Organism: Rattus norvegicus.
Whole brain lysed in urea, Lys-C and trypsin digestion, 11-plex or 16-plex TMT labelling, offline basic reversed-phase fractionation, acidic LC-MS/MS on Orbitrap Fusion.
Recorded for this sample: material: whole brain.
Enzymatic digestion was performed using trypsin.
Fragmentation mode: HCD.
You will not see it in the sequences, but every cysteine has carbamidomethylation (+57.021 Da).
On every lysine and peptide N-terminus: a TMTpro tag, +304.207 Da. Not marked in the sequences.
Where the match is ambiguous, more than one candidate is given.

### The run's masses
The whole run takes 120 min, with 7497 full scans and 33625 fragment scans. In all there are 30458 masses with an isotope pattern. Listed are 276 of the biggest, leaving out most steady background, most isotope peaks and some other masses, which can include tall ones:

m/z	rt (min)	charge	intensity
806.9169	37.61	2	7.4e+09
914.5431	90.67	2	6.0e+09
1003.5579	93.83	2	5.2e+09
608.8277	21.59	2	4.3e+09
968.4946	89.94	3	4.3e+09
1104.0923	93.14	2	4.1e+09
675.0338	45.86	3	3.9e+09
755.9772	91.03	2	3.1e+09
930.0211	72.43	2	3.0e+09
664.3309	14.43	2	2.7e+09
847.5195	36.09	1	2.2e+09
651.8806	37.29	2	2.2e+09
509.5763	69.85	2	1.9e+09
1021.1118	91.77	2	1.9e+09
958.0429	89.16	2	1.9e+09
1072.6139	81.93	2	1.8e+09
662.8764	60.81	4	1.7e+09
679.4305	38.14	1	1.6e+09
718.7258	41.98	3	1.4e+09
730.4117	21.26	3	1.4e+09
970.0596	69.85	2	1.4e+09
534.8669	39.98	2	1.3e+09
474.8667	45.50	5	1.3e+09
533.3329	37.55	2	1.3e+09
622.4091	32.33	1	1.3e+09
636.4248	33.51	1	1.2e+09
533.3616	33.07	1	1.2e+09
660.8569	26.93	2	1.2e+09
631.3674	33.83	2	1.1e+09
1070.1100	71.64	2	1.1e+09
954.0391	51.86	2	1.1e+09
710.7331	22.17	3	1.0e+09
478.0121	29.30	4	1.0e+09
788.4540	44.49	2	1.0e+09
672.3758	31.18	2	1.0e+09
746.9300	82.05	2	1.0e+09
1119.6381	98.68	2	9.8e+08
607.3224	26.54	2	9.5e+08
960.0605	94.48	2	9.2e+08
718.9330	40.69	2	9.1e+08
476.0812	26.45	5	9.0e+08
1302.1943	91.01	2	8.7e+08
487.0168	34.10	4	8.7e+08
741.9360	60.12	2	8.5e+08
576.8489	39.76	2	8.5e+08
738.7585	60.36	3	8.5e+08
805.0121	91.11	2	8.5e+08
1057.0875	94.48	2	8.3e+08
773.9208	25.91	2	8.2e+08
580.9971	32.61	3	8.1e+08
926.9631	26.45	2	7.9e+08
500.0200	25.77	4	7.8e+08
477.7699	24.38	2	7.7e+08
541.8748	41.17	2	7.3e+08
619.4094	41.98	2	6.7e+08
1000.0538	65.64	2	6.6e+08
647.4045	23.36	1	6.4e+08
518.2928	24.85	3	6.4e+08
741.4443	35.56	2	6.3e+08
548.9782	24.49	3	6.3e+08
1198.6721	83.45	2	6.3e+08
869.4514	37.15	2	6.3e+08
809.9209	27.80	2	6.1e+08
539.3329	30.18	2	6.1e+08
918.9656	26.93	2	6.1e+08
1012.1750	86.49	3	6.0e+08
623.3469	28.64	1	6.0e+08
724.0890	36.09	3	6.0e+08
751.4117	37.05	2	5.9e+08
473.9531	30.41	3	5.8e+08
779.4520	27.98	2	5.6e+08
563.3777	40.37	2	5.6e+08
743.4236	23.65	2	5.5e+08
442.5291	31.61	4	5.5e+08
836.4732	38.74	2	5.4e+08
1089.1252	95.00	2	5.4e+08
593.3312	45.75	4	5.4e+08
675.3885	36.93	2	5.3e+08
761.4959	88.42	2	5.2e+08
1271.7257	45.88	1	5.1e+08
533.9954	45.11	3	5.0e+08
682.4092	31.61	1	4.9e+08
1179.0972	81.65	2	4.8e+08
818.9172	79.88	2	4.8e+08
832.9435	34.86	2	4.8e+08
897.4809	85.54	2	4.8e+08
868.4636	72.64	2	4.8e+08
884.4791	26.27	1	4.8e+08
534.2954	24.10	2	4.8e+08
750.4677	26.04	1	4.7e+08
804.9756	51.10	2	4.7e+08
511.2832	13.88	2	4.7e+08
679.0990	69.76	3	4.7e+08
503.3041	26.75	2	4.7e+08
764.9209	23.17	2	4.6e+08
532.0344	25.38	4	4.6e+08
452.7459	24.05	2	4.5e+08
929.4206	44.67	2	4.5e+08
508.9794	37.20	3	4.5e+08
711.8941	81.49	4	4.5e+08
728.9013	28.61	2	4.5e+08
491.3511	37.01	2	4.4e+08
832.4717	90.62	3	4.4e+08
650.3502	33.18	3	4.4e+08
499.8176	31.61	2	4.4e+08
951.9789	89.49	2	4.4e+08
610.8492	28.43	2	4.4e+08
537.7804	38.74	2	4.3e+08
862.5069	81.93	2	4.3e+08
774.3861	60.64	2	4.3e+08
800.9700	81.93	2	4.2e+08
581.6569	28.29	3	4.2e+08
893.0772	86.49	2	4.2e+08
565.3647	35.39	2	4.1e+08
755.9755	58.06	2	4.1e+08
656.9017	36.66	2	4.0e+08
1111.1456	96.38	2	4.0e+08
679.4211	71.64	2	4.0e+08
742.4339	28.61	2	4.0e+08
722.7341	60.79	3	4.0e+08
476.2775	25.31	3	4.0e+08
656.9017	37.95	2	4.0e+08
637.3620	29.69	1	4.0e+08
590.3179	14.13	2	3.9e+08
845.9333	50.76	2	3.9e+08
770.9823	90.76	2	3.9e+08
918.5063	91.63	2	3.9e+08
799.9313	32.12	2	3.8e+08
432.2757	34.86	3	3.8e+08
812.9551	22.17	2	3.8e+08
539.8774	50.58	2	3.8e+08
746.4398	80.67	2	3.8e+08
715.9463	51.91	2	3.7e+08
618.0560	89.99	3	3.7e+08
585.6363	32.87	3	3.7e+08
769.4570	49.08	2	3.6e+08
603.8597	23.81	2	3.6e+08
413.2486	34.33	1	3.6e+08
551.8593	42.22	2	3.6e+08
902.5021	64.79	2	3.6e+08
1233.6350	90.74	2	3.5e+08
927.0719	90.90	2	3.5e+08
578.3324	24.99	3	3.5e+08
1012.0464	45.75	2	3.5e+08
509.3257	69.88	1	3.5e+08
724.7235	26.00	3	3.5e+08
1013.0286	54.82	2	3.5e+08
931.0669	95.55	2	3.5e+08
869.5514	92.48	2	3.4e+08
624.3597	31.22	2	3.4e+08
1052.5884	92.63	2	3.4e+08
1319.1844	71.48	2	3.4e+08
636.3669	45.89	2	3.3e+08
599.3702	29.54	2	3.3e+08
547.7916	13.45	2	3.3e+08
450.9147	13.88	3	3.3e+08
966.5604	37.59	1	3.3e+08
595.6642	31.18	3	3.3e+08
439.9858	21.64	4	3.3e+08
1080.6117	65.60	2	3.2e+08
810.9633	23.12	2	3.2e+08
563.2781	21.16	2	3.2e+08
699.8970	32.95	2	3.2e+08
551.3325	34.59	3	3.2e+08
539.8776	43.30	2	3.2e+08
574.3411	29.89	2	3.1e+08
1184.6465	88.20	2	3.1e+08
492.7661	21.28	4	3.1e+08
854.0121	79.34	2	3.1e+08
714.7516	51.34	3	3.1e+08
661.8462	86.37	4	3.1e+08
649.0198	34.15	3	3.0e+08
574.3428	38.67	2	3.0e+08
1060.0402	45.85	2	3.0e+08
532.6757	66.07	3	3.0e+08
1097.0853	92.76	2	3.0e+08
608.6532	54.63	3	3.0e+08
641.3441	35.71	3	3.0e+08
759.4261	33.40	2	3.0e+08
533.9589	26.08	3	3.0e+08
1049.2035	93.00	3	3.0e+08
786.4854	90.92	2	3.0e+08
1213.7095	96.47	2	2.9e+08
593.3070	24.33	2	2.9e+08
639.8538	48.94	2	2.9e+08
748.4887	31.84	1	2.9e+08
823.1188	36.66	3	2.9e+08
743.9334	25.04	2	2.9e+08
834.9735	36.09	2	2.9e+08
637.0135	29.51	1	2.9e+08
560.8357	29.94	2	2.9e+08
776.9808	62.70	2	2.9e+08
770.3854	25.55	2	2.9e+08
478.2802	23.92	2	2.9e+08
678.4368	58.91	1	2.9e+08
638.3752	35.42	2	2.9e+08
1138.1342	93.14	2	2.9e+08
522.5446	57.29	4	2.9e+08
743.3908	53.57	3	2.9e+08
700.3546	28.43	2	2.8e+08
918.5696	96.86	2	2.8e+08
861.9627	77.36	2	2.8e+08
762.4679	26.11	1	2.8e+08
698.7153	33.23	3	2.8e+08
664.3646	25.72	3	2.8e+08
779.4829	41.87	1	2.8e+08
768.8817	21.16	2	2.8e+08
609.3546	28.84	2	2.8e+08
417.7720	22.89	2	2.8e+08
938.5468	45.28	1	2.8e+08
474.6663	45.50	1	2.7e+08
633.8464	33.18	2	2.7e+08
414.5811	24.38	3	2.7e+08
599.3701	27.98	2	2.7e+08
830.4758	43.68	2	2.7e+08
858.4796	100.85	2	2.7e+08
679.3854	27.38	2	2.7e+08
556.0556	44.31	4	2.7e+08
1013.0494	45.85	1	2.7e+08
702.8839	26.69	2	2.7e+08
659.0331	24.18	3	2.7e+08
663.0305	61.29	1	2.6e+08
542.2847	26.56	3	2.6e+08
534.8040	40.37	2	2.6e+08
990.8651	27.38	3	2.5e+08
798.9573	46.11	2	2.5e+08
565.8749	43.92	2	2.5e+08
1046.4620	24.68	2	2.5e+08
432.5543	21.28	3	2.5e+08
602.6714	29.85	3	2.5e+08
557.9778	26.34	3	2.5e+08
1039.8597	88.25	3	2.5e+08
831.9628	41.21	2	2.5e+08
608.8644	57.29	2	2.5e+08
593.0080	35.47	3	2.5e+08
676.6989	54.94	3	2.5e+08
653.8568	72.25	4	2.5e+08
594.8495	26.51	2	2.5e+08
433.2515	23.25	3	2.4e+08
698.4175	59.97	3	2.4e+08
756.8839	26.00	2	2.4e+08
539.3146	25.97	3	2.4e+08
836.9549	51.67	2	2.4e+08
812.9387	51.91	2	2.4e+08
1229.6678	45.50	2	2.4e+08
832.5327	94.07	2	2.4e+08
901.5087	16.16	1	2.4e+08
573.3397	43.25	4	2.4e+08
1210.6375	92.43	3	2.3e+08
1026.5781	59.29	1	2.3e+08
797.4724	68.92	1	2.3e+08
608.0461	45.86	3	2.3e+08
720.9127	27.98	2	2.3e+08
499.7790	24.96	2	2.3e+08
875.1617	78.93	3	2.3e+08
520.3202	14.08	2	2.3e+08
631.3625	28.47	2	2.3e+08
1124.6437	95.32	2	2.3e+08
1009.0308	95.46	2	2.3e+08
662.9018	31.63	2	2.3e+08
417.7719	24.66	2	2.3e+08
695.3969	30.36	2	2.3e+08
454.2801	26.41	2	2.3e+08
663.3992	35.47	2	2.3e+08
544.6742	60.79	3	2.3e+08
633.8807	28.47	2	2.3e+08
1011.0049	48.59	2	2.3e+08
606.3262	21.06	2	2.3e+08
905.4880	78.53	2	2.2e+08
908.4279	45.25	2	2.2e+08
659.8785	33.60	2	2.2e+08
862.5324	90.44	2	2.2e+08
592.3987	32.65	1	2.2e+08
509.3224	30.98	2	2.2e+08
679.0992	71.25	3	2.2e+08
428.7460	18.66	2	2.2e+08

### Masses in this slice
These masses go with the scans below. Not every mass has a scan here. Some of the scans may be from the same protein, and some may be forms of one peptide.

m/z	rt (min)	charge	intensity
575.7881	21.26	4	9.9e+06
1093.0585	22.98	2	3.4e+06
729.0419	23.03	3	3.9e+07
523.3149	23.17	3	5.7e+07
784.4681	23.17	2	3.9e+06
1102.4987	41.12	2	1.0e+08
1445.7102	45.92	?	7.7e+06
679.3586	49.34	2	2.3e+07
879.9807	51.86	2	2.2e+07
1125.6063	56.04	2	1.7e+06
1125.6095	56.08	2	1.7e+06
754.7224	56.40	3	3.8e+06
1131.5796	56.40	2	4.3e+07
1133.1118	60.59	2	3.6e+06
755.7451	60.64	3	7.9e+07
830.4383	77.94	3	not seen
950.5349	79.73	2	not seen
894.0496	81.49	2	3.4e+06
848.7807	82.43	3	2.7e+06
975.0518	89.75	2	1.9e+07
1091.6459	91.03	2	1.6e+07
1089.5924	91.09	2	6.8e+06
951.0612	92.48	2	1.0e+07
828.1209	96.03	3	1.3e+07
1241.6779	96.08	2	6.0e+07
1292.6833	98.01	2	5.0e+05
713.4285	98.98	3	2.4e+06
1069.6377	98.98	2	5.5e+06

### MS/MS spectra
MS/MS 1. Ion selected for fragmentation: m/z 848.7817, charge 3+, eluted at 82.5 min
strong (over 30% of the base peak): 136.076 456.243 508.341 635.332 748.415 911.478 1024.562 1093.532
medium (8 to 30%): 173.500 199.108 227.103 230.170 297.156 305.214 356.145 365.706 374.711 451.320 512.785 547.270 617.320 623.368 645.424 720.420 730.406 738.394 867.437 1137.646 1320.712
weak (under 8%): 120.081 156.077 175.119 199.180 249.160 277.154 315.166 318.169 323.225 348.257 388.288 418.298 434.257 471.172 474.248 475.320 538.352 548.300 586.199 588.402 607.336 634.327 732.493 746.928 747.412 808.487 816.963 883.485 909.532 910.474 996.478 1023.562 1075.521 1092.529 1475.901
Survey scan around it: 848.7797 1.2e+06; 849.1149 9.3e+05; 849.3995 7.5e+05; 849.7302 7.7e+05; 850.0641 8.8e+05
Labelled peaks: y(1) = 451.32, y(2) = 508.34, y(3) = 623.37, y(4) = 738.39, y(5) = 867.44, y(6) = 996.48, y(7) = 1093.53, y(7)++ = 547.27, b(1) = 434.26, b(2) = 548.30, b(3) = 635.33, b(4) = 748.42, b(5) = 911.48, b(6) = 1024.56, b(7) = 1137.65, y(7)-H2O = 1075.52, b(3)-H2O = 617.32, b(4)-H2O = 730.41, b(10)-H2O = 1320.71, a(3) = 607.34, a(4) = 720.42, a(5) = 883.49, internal PE-CO = 199.11, internal PE = 227.10, internal IY-CO = 249.16, internal IY = 277.15, internal NSI-H2O = 297.16, internal NSI = 315.17, internal PEE = 356.15, internal PEED = 471.17, internal PEEDD = 586.20, Imm-Y = 136.08, intact tag = 305.21
Best hit: ENSIYLIGGSIPEEDDGK, probability 0.99
From: Omega-amidase NIT2 (Nit2, Q497B0)

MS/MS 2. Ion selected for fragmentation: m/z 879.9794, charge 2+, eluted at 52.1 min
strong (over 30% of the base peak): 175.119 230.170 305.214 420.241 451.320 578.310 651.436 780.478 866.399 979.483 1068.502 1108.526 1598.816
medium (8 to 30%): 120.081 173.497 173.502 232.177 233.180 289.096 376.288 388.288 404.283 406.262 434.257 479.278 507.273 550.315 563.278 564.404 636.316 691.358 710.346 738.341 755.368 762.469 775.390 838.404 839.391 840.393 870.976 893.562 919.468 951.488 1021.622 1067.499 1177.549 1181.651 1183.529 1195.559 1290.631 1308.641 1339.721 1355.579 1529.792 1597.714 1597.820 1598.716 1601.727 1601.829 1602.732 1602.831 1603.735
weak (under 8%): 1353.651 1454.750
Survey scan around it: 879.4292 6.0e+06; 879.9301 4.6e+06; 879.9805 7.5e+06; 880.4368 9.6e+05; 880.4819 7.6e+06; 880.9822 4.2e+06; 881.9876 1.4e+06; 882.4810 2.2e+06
Labelled peaks: y(1) = 451.32, y(2) = 564.40, y(3) = 651.44, y(4) = 780.48, y(5) = 893.56, y(6) = 1021.62, y(7) = 1181.65, y(9) = 1339.72, b(1) = 420.24, b(2) = 507.27, b(3) = 578.31, b(4) = 738.34, b(5) = 866.40, b(6) = 979.48, b(7) = 1108.53, b(8) = 1195.56, b(9) = 1308.64, y(4)-H2O = 762.47, b(8)-H2O = 1177.55, b(9)-H2O = 1290.63, a(2) = 479.28, a(3) = 550.32, a(4) = 710.35, a(5) = 838.40, a(6) = 951.49, p-H2O++ = 870.98, internal CQ = 289.10, intact tag = 305.21
Best hit: DSACQLESLK, probability 0.99
From: Ribonuclease inhibitor (Rnh1, P29315)
Likely also present: VGDDVEFEVSSDR (2+), giving y(1) = 175.12, y(5) = 563.28, b(4) = 691.36, y(7) = 839.39, b(6) = 919.47, y(9) = 1067.50

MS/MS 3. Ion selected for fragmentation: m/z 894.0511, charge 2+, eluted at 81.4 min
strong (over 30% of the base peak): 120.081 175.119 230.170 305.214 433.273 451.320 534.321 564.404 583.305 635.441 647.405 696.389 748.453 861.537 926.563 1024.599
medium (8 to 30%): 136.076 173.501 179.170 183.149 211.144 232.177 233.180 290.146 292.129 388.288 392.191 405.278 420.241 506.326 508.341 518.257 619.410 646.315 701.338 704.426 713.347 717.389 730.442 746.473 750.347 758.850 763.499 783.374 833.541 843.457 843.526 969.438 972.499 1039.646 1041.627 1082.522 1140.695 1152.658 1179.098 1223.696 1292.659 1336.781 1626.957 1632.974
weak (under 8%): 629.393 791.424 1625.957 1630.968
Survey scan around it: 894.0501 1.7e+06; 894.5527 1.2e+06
Labelled peaks: y(1) = 451.32, y(2) = 564.40, y(3) = 635.44, y(4) = 763.50, y(5) = 926.56, y(6) = 1039.65, y(7) = 1140.70, b(1) = 433.27, b(2) = 534.32, b(3) = 647.41, b(4) = 748.45, b(5) = 861.54, b(6) = 1024.60, b(7) = 1152.66, b(8) = 1223.70, b(9) = 1336.78, y(4)-NH3 = 746.47, b(3)-H2O = 629.39, b(4)-H2O = 730.44, b(5)-H2O = 843.53, a(1) = 405.28, a(2) = 506.33, a(3) = 619.41, a(5) = 833.54, internal YQ = 292.13, Imm-Y = 136.08, intact tag = 305.21
Best hit: QTLTIYQALK, probability 0.99
From: Plectin (Plec, P30427)

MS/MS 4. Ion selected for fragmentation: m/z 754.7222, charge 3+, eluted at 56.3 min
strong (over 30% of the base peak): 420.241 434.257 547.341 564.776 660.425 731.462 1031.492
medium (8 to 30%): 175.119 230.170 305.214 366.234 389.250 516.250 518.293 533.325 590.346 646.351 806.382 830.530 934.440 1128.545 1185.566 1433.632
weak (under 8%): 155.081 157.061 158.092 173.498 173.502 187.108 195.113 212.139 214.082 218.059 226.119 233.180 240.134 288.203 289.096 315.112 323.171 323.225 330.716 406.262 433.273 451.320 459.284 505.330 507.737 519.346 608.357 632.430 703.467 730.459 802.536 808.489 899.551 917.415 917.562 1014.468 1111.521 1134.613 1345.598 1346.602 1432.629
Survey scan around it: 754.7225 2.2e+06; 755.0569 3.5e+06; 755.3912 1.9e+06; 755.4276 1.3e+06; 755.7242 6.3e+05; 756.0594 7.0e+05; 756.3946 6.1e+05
Labelled peaks: y(1) = 175.12, y(2) = 288.20, y(3) = 389.25, y(4) = 518.29, y(5) = 646.35, y(6) = 806.38, y(7) = 934.44, y(8) = 1031.49, y(8)++ = 516.25, y(9) = 1128.55, y(9)++ = 564.78, y(10) = 1185.57, y(11) = 1345.60, y(12) = 1432.63, b(1) = 434.26, b(2) = 547.34, b(3) = 660.43, b(4) = 731.46, b(5) = 830.53, b(6) = 917.56, b(8) = 1134.61, y(1)-NH3 = 158.09, y(7)-NH3 = 917.42, y(8)-NH3 = 1014.47, y(8)-NH3++ = 507.74, y(9)-NH3 = 1111.52, b(6)-H2O = 899.55, a(1) = 406.26, a(2) = 519.35, a(3) = 632.43, a(4) = 703.47, a(5) = 802.54, internal GP = 155.08, internal VS = 187.11, internal PP = 195.11, internal CG = 218.06, internal PQ = 226.12, internal QC = 289.10, internal CGP = 315.11, internal PPQ = 323.17, intact tag = 305.21, y(11) 13C = 1346.60, y(12) 13C = 1433.63
Best hit: EIIAVSCGPPQCQETIR, probability 0.99
From: Electron transfer flavoprotein subunit beta (Etfb, Q68FU3)

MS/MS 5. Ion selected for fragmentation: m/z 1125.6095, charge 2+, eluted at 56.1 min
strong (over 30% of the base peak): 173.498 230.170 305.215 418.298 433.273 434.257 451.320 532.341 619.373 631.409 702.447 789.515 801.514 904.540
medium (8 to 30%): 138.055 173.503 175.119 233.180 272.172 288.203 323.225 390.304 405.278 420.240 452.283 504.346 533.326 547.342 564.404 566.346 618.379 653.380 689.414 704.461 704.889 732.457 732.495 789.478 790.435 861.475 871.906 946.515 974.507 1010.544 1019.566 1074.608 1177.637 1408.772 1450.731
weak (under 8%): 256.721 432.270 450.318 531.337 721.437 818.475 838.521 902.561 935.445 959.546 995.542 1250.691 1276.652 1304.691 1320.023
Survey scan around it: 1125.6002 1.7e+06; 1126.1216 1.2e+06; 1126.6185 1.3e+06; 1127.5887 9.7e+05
Labelled peaks: y(1) = 451.32, y(2) = 566.35, y(3) = 653.38, y(4) = 790.44, y(5) = 861.48, y(9) = 1304.69, b(1) = 434.26, b(2) = 547.34, b(3) = 618.38, b(4) = 689.41, b(6) = 946.52, b(9) = 1276.65, intact tag = 305.22
Best hit: ELAAQEGLCIAHSDK, probability 0.99
From: Metabotropic glutamate receptor 1 (Grm1, P23385)

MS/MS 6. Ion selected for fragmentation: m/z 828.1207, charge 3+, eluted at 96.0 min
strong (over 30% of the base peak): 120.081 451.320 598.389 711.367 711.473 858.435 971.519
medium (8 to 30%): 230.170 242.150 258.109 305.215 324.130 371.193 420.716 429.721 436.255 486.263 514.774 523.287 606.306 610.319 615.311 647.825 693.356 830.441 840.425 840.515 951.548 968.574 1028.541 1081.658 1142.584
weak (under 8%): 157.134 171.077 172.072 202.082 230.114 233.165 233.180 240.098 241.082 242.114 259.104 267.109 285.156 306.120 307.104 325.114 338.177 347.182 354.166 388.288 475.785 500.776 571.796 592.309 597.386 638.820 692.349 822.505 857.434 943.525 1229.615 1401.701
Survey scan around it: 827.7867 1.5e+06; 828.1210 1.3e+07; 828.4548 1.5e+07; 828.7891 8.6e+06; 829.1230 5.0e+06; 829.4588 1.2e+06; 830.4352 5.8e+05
Labelled peaks: y(1) = 451.32, y(2) = 598.39, y(3) = 711.47, y(4) = 840.52, y(5) = 968.57, y(6) = 1081.66, b(1) = 436.26, b(2) = 523.29, b(3) = 610.32, b(4) = 711.37, b(5) = 858.44, b(6) = 971.52, b(7) = 1028.54, b(8) = 1142.58, b(9) = 1229.62, b(11) = 1401.70, y(4)-H2O = 822.51, y(5)-NH3 = 951.55, y(5)-H2O++ = 475.79, b(3)-H2O = 592.31, b(4)-H2O = 693.36, b(5)-H2O = 840.43, a(5) = 830.44, a(6) = 943.53, internal GN = 172.07, internal NS = 202.08, internal QE-CO = 230.11, internal QE-H2O = 240.10, internal IQ = 242.15, internal QE = 258.11, internal GNS = 259.10, internal IGN = 285.16, internal IQE = 371.19, Imm-F = 120.08, intact tag = 305.22
Best hit: MSSTFIGNSTAIQELFK, probability 0.99
From: Tubulin beta-3 chain (Tubb3, Q4QRB4)

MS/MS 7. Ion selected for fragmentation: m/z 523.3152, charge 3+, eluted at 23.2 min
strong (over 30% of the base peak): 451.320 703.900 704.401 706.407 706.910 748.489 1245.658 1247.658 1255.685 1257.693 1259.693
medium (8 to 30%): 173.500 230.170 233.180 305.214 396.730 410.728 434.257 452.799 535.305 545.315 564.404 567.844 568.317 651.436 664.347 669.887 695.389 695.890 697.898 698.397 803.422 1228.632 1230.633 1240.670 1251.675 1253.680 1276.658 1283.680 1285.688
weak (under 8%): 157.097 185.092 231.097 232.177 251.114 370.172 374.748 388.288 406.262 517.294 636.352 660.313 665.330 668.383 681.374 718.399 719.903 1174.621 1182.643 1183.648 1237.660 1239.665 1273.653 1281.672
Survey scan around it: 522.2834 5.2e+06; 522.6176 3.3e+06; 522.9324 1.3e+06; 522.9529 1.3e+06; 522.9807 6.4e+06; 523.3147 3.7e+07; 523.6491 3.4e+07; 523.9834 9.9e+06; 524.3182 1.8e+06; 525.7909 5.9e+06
Labelled peaks: y(1) = 451.32, y(2) = 564.40, y(3) = 651.44, y(4) = 748.49, y(4)++ = 374.75, y(5)++ = 452.80, y(7)++ = 567.84, b(1) = 434.26, b(2) = 535.31, b(3) = 664.35, b(4)++ = 410.73, b(2)-H2O = 517.29, b(4)-NH3 = 803.42, a(1) = 406.26, a(3) = 636.35, intact tag = 305.21
Best hit: ETERPSIK, probability 0.99
From: Anillin, actin binding protein (Anln, A0A8I6AE50)

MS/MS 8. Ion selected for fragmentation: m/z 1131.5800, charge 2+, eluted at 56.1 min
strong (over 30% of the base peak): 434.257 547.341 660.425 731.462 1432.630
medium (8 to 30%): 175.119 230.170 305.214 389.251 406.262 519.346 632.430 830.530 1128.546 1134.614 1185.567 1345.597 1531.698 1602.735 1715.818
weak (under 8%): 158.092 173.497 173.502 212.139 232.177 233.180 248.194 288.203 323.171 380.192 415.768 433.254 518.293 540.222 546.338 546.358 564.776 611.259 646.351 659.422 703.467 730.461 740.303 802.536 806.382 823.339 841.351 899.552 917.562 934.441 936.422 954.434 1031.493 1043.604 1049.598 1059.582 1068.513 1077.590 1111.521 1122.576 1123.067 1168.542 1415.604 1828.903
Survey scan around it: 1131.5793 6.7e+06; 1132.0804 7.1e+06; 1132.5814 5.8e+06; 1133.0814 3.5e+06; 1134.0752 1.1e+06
Same neutral mass as scan 4, in a different charge state and at about the same time. The peaks in common include scan 4's y(6), y(7), y(8), y(9), y(9)++, y(10), y(11) and y(12).
Labelled peaks: y(1) = 175.12, y(2) = 288.20, y(3) = 389.25, y(4) = 518.29, y(5) = 646.35, y(6) = 806.38, y(7) = 934.44, y(8) = 1031.49, y(9) = 1128.55, y(9)++ = 564.78, y(10) = 1185.57, y(11) = 1345.60, y(12) = 1432.63, y(13) = 1531.70, y(14) = 1602.74, y(15) = 1715.82, y(16) = 1828.90, b(1) = 434.26, b(2) = 547.34, b(3) = 660.43, b(4) = 731.46, b(5) = 830.53, b(6) = 917.56, b(7) = 1077.59, b(8) = 1134.61, y(1)-NH3 = 158.09, y(9)-NH3 = 1111.52, y(10)-NH3 = 1168.54, y(12)-NH3 = 1415.60, b(6)-H2O = 899.55, b(7)-H2O = 1059.58, a(1) = 406.26, a(2) = 519.35, a(3) = 632.43, a(4) = 703.47, a(5) = 802.54, a(7) = 1049.60, p-H2O++ = 1122.58, p-NH3++ = 1123.07, internal PPQ = 323.17, internal GPPQ = 380.19, internal PPQCQ = 611.26, internal PPQCQE = 740.30, intact tag = 305.21
Best hit: EIIAVSCGPPQCQETIR, probability 0.99
From: Electron transfer flavoprotein subunit beta (Etfb, Q68FU3)

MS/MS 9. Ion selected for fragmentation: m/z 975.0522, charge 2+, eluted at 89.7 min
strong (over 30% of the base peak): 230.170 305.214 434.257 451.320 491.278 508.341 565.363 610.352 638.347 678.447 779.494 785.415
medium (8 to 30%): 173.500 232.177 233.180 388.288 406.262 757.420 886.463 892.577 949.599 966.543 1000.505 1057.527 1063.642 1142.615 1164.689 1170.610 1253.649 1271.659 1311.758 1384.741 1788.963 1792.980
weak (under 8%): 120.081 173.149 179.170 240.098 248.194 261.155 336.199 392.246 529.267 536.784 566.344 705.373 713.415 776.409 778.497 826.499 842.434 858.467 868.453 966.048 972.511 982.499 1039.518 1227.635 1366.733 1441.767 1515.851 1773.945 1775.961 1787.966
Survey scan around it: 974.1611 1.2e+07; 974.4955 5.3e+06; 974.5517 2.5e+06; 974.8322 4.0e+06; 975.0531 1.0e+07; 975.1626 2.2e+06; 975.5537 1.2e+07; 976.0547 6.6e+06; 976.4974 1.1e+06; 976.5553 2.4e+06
Labelled peaks: y(1) = 451.32, y(2) = 508.34, y(3) = 565.36, y(4) = 678.45, y(5) = 779.49, y(6) = 892.58, y(7) = 949.60, y(8) = 1063.64, y(9) = 1164.69, y(10) = 1311.76, y(12) = 1515.85, b(1) = 434.26, b(2) = 491.28, b(3) = 638.35, b(4) = 785.42, b(5) = 886.46, b(6) = 1000.51, b(7) = 1057.53, b(8) = 1170.61, b(9) = 1271.66, b(10) = 1384.74, b(11) = 1441.77, b(5)-H2O = 868.45, b(6)-H2O = 982.50, b(7)-H2O = 1039.52, b(9)-H2O = 1253.65, b(10)-H2O = 1366.73, a(1) = 406.26, a(3) = 610.35, a(4) = 757.42, a(5) = 858.47, a(6) = 972.51, a(8) = 1142.62, p-H2O++ = 966.05, p-NH3++ = 966.54, Imm-F = 120.08, intact tag = 305.21
Best hit: EGFFTNGLTLGGK, probability 0.99
From: Profilin-2 (Pfn2, Q9EPC6)

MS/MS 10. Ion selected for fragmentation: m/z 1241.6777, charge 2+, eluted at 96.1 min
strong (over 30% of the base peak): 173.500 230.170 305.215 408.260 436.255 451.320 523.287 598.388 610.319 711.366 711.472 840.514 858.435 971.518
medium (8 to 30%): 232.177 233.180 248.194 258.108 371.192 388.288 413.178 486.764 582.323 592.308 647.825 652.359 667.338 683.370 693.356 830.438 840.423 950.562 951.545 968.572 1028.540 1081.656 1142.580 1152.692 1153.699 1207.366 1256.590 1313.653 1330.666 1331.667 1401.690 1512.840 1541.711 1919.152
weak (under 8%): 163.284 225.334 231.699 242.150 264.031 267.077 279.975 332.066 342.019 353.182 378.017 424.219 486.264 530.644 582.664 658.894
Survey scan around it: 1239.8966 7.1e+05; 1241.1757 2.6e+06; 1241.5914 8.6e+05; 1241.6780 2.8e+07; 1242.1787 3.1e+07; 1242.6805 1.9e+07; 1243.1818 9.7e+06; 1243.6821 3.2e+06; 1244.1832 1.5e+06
The same neutral mass as scan 6, at another charge and at about the same time. The peaks in common include scan 6's b(8), b(11), y(1), y(2), y(3), y(4), y(5) and y(6).
Labelled peaks: y(1) = 451.32, y(2) = 598.39, y(3) = 711.47, y(4) = 840.51, y(5) = 968.57, y(6) = 1081.66, y(7) = 1152.69, b(1) = 436.26, b(2) = 523.29, b(3) = 610.32, b(4) = 711.37, b(5) = 858.44, b(6) = 971.52, b(7) = 1028.54, b(8) = 1142.58, b(10) = 1330.67, b(11) = 1401.69, y(5)-H2O = 950.56, y(5)-NH3 = 951.55, b(3)-H2O = 592.31, b(4)-H2O = 693.36, b(5)-H2O = 840.42, a(1) = 408.26, a(3) = 582.32, a(4) = 683.37, a(5) = 830.44, internal IQ = 242.15, internal QE = 258.11, internal IQE-H2O = 353.18, internal IQE = 371.19, intact tag = 305.22, y(7) 13C = 1153.70, b(10) 13C = 1331.67
Best hit: MSSTFIGNSTAIQELFK, probability 0.99
From: Tubulin beta-3 chain (Tubb3, Q4QRB4)

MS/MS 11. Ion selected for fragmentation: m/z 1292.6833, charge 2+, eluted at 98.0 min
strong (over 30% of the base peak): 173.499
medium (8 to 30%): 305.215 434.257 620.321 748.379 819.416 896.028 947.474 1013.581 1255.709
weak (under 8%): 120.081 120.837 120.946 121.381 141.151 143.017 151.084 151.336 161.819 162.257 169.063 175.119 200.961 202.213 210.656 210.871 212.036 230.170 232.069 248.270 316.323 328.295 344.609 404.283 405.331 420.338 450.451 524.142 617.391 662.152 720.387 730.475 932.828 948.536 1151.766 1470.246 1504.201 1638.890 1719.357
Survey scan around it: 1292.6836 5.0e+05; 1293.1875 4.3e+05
Labelled peaks: y(1) = 175.12, y(9) = 1013.58, y(11) = 1255.71, b(1) = 434.26, b(3) = 620.32, b(4) = 748.38, b(5) = 819.42, b(6) = 947.47, a(4) = 720.39, intact tag = 305.22
Best hit: EGEQAQPLGDLEPEAMLAILR, probability 0.90
From: Integrator complex assembly factor BRAT1 (Brat1, D3ZSM9)

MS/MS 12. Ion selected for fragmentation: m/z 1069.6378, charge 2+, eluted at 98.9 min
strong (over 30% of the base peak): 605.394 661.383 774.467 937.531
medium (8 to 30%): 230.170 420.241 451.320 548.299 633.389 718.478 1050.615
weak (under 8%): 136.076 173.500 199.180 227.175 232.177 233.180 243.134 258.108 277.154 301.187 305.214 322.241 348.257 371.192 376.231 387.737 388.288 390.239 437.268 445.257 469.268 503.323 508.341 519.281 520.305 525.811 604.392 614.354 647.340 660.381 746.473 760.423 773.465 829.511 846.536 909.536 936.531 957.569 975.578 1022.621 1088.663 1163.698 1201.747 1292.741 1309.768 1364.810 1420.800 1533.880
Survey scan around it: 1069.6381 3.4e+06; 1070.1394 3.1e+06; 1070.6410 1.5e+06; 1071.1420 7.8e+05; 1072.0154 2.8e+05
Labelled peaks: y(1) = 451.32, y(2) = 508.34, y(3) = 605.39, y(4) = 718.48, y(5) = 846.54, y(6) = 975.58, y(7) = 1088.66, y(8) = 1201.75, y(9) = 1364.81, b(1) = 420.24, b(2) = 548.30, b(3) = 661.38, b(4) = 774.47, b(5) = 937.53, b(6) = 1050.62, b(7) = 1163.70, b(8) = 1292.74, b(9) = 1420.80, b(10) = 1533.88, y(5)-NH3 = 829.51, y(6)-H2O = 957.57, a(2) = 520.31, a(3) = 633.39, a(4) = 746.47, a(5) = 909.54, a(6) = 1022.62, internal LI-CO = 199.18, internal LI = 227.18, internal LE = 243.13, internal EQ = 258.11, internal IY = 277.15, internal LEQ = 371.19, internal LIY = 390.24, internal LIYL = 503.32, internal YLLE = 519.28, Imm-Y = 136.08, intact tag = 305.21
Best hit: DQLIYLLEQLPGK, probability 0.99
From: Vacuolar protein sorting-associated protein 33B (Vps33b, Q63616)

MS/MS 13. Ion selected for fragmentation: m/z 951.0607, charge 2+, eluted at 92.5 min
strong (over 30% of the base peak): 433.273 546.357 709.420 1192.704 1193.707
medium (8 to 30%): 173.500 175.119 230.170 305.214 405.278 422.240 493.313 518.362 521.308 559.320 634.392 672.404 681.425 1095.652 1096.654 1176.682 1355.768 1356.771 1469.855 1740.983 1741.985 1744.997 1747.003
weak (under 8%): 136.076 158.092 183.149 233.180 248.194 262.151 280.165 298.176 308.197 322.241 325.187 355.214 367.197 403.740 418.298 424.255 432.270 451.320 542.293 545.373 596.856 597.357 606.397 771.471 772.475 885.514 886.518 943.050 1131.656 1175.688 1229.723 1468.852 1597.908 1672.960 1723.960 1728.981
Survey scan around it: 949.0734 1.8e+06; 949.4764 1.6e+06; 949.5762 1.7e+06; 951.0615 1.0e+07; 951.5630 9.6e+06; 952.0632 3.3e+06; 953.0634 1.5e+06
Labelled peaks: y(1) = 175.12, y(2) = 262.15, y(5) = 559.32, y(6) = 672.40, y(7) = 771.47, y(8) = 885.51, y(10) = 1095.65, y(11) = 1192.70, y(11)++ = 596.86, y(12) = 1355.77, y(13) = 1468.85, b(1) = 433.27, b(2) = 546.36, b(3) = 709.42, b(8) = 1229.72, y(1)-NH3 = 158.09, y(5)-NH3 = 542.29, y(11)-NH3 = 1175.69, a(1) = 405.28, a(2) = 518.36, a(3) = 681.43, internal LPS-H2O = 280.17, internal LPS = 298.18, internal PPI = 308.20, internal PIN = 325.19, internal PPIN = 422.24, internal PINV = 424.26, internal PPINV = 521.31, internal PPINVL = 634.39, Imm-Y = 136.08, intact tag = 305.21, y(8) 13C = 886.52
Best hit: QIYPPINVLPSLSR, probability 0.99
From: V-type proton ATPase subunit B, brain isoform (Atp6v1b2, P62815)

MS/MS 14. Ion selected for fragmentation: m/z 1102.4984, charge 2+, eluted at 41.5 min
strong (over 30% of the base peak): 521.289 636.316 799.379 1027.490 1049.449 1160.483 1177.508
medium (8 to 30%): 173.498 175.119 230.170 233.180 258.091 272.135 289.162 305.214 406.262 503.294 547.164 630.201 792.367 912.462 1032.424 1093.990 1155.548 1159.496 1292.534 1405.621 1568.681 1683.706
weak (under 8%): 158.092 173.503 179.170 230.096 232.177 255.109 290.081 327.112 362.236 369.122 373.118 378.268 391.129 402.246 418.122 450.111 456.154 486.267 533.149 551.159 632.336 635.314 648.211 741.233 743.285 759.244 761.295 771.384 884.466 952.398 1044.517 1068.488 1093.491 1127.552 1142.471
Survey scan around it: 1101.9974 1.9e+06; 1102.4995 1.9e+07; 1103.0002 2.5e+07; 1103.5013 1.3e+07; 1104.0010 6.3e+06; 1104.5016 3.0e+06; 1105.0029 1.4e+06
Labelled peaks: y(1) = 175.12, y(2) = 289.16, y(3) = 402.25, y(4) = 503.29, y(5) = 632.34, y(6) = 792.37, y(7) = 952.40, y(8) = 1049.45, y(9) = 1177.51, y(10) = 1292.53, y(11) = 1405.62, y(12) = 1568.68, y(13) = 1683.71, b(1) = 406.26, b(2) = 521.29, b(3) = 636.32, b(4) = 799.38, b(5) = 912.46, b(6) = 1027.49, b(7) = 1155.55, y(1)-NH3 = 158.09, y(2)-NH3 = 272.14, y(4)-NH3 = 486.27, y(8)-NH3 = 1032.42, y(9)-H2O = 1159.50, y(9)-NH3 = 1160.48, a(1) = 378.27, a(4) = 771.38, a(5) = 884.47, a(7) = 1127.55, p-H2O++ = 1093.49, p-NH3++ = 1093.99, internal PC-CO = 230.10, internal PC = 258.09, internal CE = 290.08, internal CET-H2O = 373.12, internal CET = 391.13, internal PCC = 418.12, internal CCE = 450.11, internal PCCE = 547.16, internal CCET = 551.16, internal PCCET = 648.21, internal PCCETI = 761.30, intact tag = 305.21
Best hit: TDDYLDQPCCETINR, probability 0.99
From: Rab GDP dissociation inhibitor beta (Gdi2, P50399)

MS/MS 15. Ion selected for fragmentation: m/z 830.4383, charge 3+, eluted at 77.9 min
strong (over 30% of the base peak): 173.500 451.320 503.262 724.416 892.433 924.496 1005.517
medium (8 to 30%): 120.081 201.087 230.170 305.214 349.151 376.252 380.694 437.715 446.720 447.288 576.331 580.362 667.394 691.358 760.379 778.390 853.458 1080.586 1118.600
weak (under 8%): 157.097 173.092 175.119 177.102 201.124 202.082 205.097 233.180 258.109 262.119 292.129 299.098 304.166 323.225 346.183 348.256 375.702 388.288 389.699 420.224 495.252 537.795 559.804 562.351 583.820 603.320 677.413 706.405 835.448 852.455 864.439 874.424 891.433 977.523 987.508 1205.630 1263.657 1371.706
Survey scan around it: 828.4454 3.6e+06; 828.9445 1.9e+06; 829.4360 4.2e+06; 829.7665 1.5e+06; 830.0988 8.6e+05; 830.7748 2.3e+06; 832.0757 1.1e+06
Labelled peaks: y(1) = 451.32, y(2) = 580.36, y(3) = 667.39, y(4) = 724.42, y(5) = 853.46, y(6) = 924.50, y(8) = 1080.59, y(11) = 1371.71, b(1) = 376.25, b(2) = 447.29, b(3) = 576.33, b(4) = 691.36, b(5) = 778.39, b(6) = 892.43, b(7) = 1005.52, b(8) = 1118.60, b(9) = 1205.63, y(2)-H2O = 562.35, y(4)-H2O = 706.41, y(5)-H2O = 835.45, b(5)-H2O = 760.38, b(6)-H2O = 874.42, b(7)-H2O = 987.51, a(1) = 348.26, a(6) = 864.44, a(7) = 977.52, internal GV = 157.10, internal AE-CO = 173.09, internal GF-CO = 177.10, internal AE = 201.09, internal IS = 201.12, internal SN = 202.08, internal GF = 205.10, internal AEG = 258.11, internal GFG = 262.12, internal SGF = 292.13, internal FGV = 304.17, internal SGFG = 349.15, Imm-F = 120.08, intact tag = 305.21
Best hit: AAEDSNLISGFGVAEGSEK, probability 0.99
From: AP2-associated protein kinase 1 (Aak1, P0C1X8)

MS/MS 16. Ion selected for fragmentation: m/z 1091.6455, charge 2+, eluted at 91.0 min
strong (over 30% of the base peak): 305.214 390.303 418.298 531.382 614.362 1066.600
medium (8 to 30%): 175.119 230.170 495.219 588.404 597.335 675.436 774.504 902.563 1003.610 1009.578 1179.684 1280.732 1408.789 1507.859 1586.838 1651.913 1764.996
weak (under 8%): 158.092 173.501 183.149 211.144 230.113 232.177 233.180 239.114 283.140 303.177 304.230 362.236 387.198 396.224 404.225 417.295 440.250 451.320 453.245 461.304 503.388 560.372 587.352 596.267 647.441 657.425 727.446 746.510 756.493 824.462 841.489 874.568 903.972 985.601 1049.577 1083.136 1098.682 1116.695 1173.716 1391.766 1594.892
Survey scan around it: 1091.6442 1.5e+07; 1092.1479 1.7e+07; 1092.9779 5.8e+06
Labelled peaks: y(1) = 175.12, y(2) = 303.18, y(3) = 404.23, y(5) = 614.36, y(6) = 727.45, y(7) = 841.49, y(9) = 1009.58, y(10) = 1066.60, y(11) = 1179.68, y(12) = 1280.73, y(13) = 1408.79, y(14) = 1507.86, y(15) = 1594.89, y(16) = 1651.91, y(17) = 1765.00, b(1) = 418.30, b(2) = 531.38, b(3) = 588.40, b(4) = 675.44, b(5) = 774.50, b(6) = 902.56, b(7) = 1003.61, b(8) = 1116.70, b(9) = 1173.72, y(1)-NH3 = 158.09, y(3)-NH3 = 387.20, y(5)-NH3 = 597.34, y(7)-NH3 = 824.46, y(10)-NH3 = 1049.58, y(13)-NH3 = 1391.77, b(4)-H2O = 657.43, b(5)-H2O = 756.49, b(7)-H2O = 985.60, b(8)-H2O = 1098.68, a(1) = 390.30, a(2) = 503.39, a(4) = 647.44, a(5) = 746.51, a(6) = 874.57, p-NH3++ = 1083.14, internal LP-CO = 183.15, internal LP = 211.14, internal QT = 230.11, internal PAN = 283.14, internal PANL = 396.22, internal PLTQ = 440.25, intact tag = 305.21
Best hit: IIGSVQTLGPANLPLTQR, probability 0.99
From: Angiotensin-converting enzyme (Ace, P47820)

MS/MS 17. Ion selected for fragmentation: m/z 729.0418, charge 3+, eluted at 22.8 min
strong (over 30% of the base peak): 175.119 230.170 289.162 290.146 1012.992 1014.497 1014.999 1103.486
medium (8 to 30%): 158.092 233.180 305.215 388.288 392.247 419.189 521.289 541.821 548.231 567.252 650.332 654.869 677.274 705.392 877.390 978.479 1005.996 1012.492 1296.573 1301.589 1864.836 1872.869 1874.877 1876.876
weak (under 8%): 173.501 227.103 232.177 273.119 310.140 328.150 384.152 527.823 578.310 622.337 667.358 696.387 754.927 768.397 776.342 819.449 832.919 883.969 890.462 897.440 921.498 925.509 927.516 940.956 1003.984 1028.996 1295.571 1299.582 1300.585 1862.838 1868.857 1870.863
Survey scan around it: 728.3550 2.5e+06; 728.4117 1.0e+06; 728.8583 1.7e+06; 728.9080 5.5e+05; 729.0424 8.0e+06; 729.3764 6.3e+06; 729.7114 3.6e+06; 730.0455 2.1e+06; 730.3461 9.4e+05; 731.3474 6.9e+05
Labelled peaks: y(1) = 175.12, y(2) = 290.15, y(3) = 419.19, y(4) = 548.23, y(5) = 677.27, y(6) = 776.34, y(7) = 877.39, y(9) = 1103.49, y(10)++ = 768.40, y(11)++ = 832.92, y(12)++ = 897.44, b(1) = 392.25, b(2) = 521.29, b(3) = 650.33, b(4)++ = 541.82, b(6)++ = 654.87, b(7)++ = 705.39, b(8)++ = 754.93, b(9)++ = 819.45, b(10)++ = 883.97, b(12)++ = 1006.00, y(1)-NH3 = 158.09, y(2)-NH3 = 273.12, b(7)-H2O++ = 696.39, a(3) = 622.34, internal PE = 227.10, internal PET-H2O = 310.14, internal PET = 328.15, intact tag = 305.22
Best hit: SEEKPETVEEEDR, probability 0.99
From: Caytaxin (Atcay, Q1M168)

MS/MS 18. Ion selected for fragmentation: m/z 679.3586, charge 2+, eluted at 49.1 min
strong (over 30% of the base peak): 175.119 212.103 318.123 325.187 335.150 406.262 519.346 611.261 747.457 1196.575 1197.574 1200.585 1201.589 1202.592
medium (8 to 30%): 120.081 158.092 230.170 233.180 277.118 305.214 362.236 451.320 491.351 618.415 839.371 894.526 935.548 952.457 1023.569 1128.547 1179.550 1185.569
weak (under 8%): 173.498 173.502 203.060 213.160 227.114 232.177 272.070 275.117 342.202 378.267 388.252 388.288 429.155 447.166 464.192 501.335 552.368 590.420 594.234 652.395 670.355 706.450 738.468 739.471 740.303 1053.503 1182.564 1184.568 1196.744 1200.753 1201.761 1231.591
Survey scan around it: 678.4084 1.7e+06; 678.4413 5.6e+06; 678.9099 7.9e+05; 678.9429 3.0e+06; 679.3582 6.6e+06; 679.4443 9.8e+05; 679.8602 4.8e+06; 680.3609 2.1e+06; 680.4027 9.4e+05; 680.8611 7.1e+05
Labelled peaks: y(1) = 175.12, y(2) = 335.15, y(3) = 464.19, y(4) = 611.26, y(5) = 740.30, y(6) = 839.37, y(7) = 952.46, b(1) = 406.26, b(2) = 519.35, b(3) = 618.42, b(4) = 747.46, b(5) = 894.53, b(6) = 1023.57, y(1)-NH3 = 158.09, y(2)-NH3 = 318.12, y(3)-NH3 = 447.17, y(4)-NH3 = 594.23, b(2)-H2O = 501.34, a(1) = 378.27, a(2) = 491.35, a(3) = 590.42, p-H2O++ = 670.36, internal IV = 213.16, internal EF = 277.12, internal IVE = 342.20, Imm-F = 120.08, intact tag = 305.21
Best hit: TIVEFECR, probability 0.99
From: CXXC motif containing zinc binding protein (Czib, Q498R7)

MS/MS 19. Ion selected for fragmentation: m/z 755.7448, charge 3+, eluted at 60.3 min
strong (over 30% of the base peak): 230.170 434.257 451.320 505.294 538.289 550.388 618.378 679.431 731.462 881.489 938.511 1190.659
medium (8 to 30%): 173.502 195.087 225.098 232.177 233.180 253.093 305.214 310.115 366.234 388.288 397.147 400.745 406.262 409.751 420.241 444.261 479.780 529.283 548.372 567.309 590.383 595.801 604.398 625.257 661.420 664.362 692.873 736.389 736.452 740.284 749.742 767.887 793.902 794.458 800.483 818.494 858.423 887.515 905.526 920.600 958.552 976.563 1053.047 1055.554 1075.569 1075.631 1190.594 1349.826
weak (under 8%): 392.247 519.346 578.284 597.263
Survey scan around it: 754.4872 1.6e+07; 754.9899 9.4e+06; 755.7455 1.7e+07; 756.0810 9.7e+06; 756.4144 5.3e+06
Labelled peaks: y(1) = 451.32, y(2) = 550.39, y(3) = 679.43, y(4) = 794.46, y(5) = 881.49, y(6) = 938.51, y(7) = 1075.57, y(7)++ = 538.29, y(8) = 1190.59, y(8)++ = 595.80, y(12)++ = 767.89, b(1) = 434.26, b(2) = 505.29, b(3) = 618.38, b(4) = 731.46, b(5) = 818.49, b(6) = 905.53, b(7) = 976.56, b(8) = 1075.63, b(9) = 1190.66, b(10)++ = 664.36, b(11)++ = 692.87, b(12)++ = 736.39, b(13)++ = 793.90, b(14)++ = 858.42, y(3)-H2O = 661.42, y(7)-H2O++ = 529.28, b(5)-H2O = 800.48, b(6)-H2O = 887.52, b(7)-H2O = 958.55, a(1) = 406.26, a(3) = 590.38, p-H2O+++ = 749.74, internal HG = 195.09, internal DH-CO = 225.10, internal DH = 253.09, internal DHG = 310.12, internal DHGS = 397.15, intact tag = 305.21
Best hit: EALLSSAVDHGSDEVK, probability 0.99
From: T-complex protein 1 subunit beta (Cct2, Q5XIM9)

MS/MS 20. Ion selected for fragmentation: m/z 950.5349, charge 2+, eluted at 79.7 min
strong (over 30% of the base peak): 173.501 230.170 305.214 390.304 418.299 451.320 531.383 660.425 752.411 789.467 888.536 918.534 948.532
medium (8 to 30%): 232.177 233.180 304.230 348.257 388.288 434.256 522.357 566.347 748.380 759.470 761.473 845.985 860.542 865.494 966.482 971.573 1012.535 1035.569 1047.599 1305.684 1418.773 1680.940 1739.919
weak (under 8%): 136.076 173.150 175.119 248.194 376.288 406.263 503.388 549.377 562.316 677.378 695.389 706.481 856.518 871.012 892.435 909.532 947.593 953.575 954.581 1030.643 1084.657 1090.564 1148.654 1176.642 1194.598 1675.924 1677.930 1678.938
Labelled peaks: y(1) = 451.32, y(2) = 566.35, y(3) = 695.39, y(4) = 752.41, y(5) = 865.49, y(6) = 1012.54, b(1) = 418.30, b(2) = 531.38, b(3) = 660.43, b(4) = 789.47, b(5) = 888.54, b(6) = 1035.57, b(7) = 1148.65, y(3)-H2O = 677.38, y(6)-CH4SO = 948.53, y(7)-CH4SO = 1047.60, y(8)-CH4SO = 1176.64, y(9)-CH4SO = 1305.68, y(10)-CH4SO = 1418.77, b(6)-CH4SO = 971.57, b(7)-CH4SO = 1084.66, a(1) = 390.30, a(2) = 503.39, a(4) = 761.47, a(5) = 860.54, p-CH4SO++ = 918.53, intact tag = 305.21
Best hit: LIEEVM(+15.99)IGEDK, probability 0.99
From: T-complex protein 1 subunit beta (Cct2, Q5XIM9)

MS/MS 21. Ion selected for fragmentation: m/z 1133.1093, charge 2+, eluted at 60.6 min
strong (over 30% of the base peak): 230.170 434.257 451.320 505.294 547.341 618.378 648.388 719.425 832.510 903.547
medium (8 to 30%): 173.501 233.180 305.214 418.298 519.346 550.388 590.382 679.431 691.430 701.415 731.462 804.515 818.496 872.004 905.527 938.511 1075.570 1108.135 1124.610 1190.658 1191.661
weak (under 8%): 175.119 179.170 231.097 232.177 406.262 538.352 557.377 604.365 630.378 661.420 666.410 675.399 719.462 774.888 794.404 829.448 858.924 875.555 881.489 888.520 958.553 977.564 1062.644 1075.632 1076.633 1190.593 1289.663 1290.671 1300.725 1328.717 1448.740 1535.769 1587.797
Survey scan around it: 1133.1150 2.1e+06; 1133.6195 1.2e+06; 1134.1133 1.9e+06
Same neutral mass as scan 19, at another charge and at about the same time. Shared peaks include that scan's b(9), y(1), y(2), y(3), y(5), y(6), y(7) and y(8).
Labelled peaks: y(1) = 451.32, y(2) = 550.39, y(3) = 679.43, y(5) = 881.49, y(6) = 938.51, y(7) = 1075.57, y(8) = 1190.59, y(9) = 1289.66, b(1) = 434.26, b(2) = 505.29, b(3) = 618.38, b(4) = 731.46, b(5) = 818.50, b(6) = 905.53, b(8) = 1075.63, b(9) = 1190.66, y(3)-H2O = 661.42, b(7)-H2O = 958.55, a(1) = 406.26, a(3) = 590.38, p-NH3++ = 1124.61, intact tag = 305.21, b(8) 13C = 1076.63, y(9) 13C = 1290.67
Best hit: EALLSSAVDHGSDEVK, probability 0.99
From: T-complex protein 1 subunit beta (Cct2, Q5XIM9)

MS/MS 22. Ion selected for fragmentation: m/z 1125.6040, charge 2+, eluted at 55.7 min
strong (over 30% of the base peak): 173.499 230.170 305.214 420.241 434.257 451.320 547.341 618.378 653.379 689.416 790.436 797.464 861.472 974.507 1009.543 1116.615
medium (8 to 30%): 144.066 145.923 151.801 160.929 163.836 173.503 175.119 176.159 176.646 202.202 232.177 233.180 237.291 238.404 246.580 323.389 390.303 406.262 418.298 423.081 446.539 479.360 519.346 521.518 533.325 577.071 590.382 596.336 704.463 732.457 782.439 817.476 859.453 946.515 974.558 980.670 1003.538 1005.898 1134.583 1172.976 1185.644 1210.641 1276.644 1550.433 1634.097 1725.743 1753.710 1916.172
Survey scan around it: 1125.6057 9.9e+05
Same precursor as scan 5 and at about the same time. The peaks in common include scan 5's b(3), b(4), b(6), b(9), y(1), y(3), y(4) and y(5).
Labelled peaks: y(1) = 451.32, y(3) = 653.38, y(4) = 790.44, y(5) = 861.47, y(6) = 974.56, y(7) = 1134.58, b(1) = 434.26, b(2) = 547.34, b(3) = 618.38, b(4) = 689.42, b(5) = 817.48, b(6) = 946.52, b(7) = 1003.54, b(8) = 1116.62, b(9) = 1276.64, a(1) = 406.26, a(2) = 519.35, a(3) = 590.38, intact tag = 305.21
Best hit: ELAAQEGLCIAHSDK, probability 0.99
From: Metabotropic glutamate receptor 1 (Grm1, P23385)

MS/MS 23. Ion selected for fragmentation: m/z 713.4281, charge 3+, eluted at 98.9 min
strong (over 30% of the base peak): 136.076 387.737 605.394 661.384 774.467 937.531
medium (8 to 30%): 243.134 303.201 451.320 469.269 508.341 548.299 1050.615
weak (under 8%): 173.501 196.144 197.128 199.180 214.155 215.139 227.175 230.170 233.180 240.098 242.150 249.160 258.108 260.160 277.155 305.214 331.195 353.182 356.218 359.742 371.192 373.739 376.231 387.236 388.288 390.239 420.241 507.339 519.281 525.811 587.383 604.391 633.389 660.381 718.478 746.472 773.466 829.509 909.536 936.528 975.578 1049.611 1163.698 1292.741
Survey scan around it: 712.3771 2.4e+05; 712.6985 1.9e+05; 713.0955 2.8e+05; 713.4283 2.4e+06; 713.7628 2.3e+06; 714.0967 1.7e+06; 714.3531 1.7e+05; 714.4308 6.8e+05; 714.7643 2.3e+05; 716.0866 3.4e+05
Same neutral mass as scan 12, in a different charge state and at about the same time. Shared peaks include that scan's b(6), b(7), b(8), y(1), y(2), y(3), y(4) and y(6).
Labelled peaks: y(1) = 451.32, y(2) = 508.34, y(3) = 605.39, y(3)++ = 303.20, y(4) = 718.48, y(4)++ = 359.74, y(6) = 975.58, b(1) = 420.24, b(2) = 548.30, b(3) = 661.38, b(4) = 774.47, b(5) = 937.53, b(6) = 1050.62, b(7) = 1163.70, b(8) = 1292.74, y(3)-H2O = 587.38, y(5)-NH3 = 829.51, a(3) = 633.39, a(4) = 746.47, a(5) = 909.54, internal LI-CO = 199.18, internal QL-CO = 214.16, internal LE-CO = 215.14, internal LI = 227.18, internal EQ-H2O = 240.10, internal QL = 242.15, internal LE = 243.13, internal IY-CO = 249.16, internal EQ = 258.11, internal IY = 277.16, internal LEQ-H2O = 353.18, internal LLE = 356.22, internal LEQ = 371.19, internal LIY = 390.24, internal YLLE = 519.28, Imm-Y = 136.08, intact tag = 305.21
Best hit: DQLIYLLEQLPGK, probability 0.99
From: Vacuolar protein sorting-associated protein 33B (Vps33b, Q63616)

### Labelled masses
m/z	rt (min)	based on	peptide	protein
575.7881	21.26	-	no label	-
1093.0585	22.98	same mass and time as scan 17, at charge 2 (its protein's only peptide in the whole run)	SEEKPETVEEEDR	Atcay (rests on one peptide)
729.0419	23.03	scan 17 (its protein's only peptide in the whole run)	SEEKPETVEEEDR	Atcay (rests on one peptide)
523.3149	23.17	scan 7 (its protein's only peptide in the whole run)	ETERPSIK	Anln (rests on one peptide)
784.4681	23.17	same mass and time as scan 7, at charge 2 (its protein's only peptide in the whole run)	ETERPSIK	Anln (rests on one peptide)
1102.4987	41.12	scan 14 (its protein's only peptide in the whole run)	TDDYLDQPCCETINR	Gdi2 (rests on one peptide)
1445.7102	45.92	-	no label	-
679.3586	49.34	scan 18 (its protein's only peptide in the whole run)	TIVEFECR	Czib (rests on one peptide)
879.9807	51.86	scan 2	DSACQLESLK	Rnh1
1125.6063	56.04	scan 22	ELAAQEGLCIAHSDK	Grm1
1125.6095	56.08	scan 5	ELAAQEGLCIAHSDK	Grm1
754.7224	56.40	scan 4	EIIAVSCGPPQCQETIR	Etfb
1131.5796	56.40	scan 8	EIIAVSCGPPQCQETIR	Etfb
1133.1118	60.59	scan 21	EALLSSAVDHGSDEVK	Cct2
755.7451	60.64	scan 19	EALLSSAVDHGSDEVK	Cct2
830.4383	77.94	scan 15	AAEDSNLISGFGVAEGSEK	Aak1
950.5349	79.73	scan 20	LIEEVM(+15.99)IGEDK	Cct2
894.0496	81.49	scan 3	QTLTIYQALK	Plec
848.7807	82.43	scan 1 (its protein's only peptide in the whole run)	ENSIYLIGGSIPEEDDGK	Nit2 (rests on one peptide)
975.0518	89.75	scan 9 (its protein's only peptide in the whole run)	EGFFTNGLTLGGK	Pfn2 (rests on one peptide)
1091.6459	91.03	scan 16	IIGSVQTLGPANLPLTQR	Ace
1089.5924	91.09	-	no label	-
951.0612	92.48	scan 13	QIYPPINVLPSLSR	Atp6v1b2
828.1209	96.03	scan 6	MSSTFIGNSTAIQELFK	Tubb3
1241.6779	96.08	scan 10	MSSTFIGNSTAIQELFK	Tubb3
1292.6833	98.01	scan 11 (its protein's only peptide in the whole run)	EGEQAQPLGDLEPEAMLAILR	Brat1 (rests on one peptide)
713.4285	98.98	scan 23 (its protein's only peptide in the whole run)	DQLIYLLEQLPGK	Vps33b (rests on one peptide)
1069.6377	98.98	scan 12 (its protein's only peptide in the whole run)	DQLIYLLEQLPGK	Vps33b (rests on one peptide)

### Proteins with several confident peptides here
- Scans 19, 20 and 21: 2 peptides of T-complex protein 1 subunit beta (Cct2, Q5XIM9). These scans cover residues 139-154 and 348-358 of its 535 residues.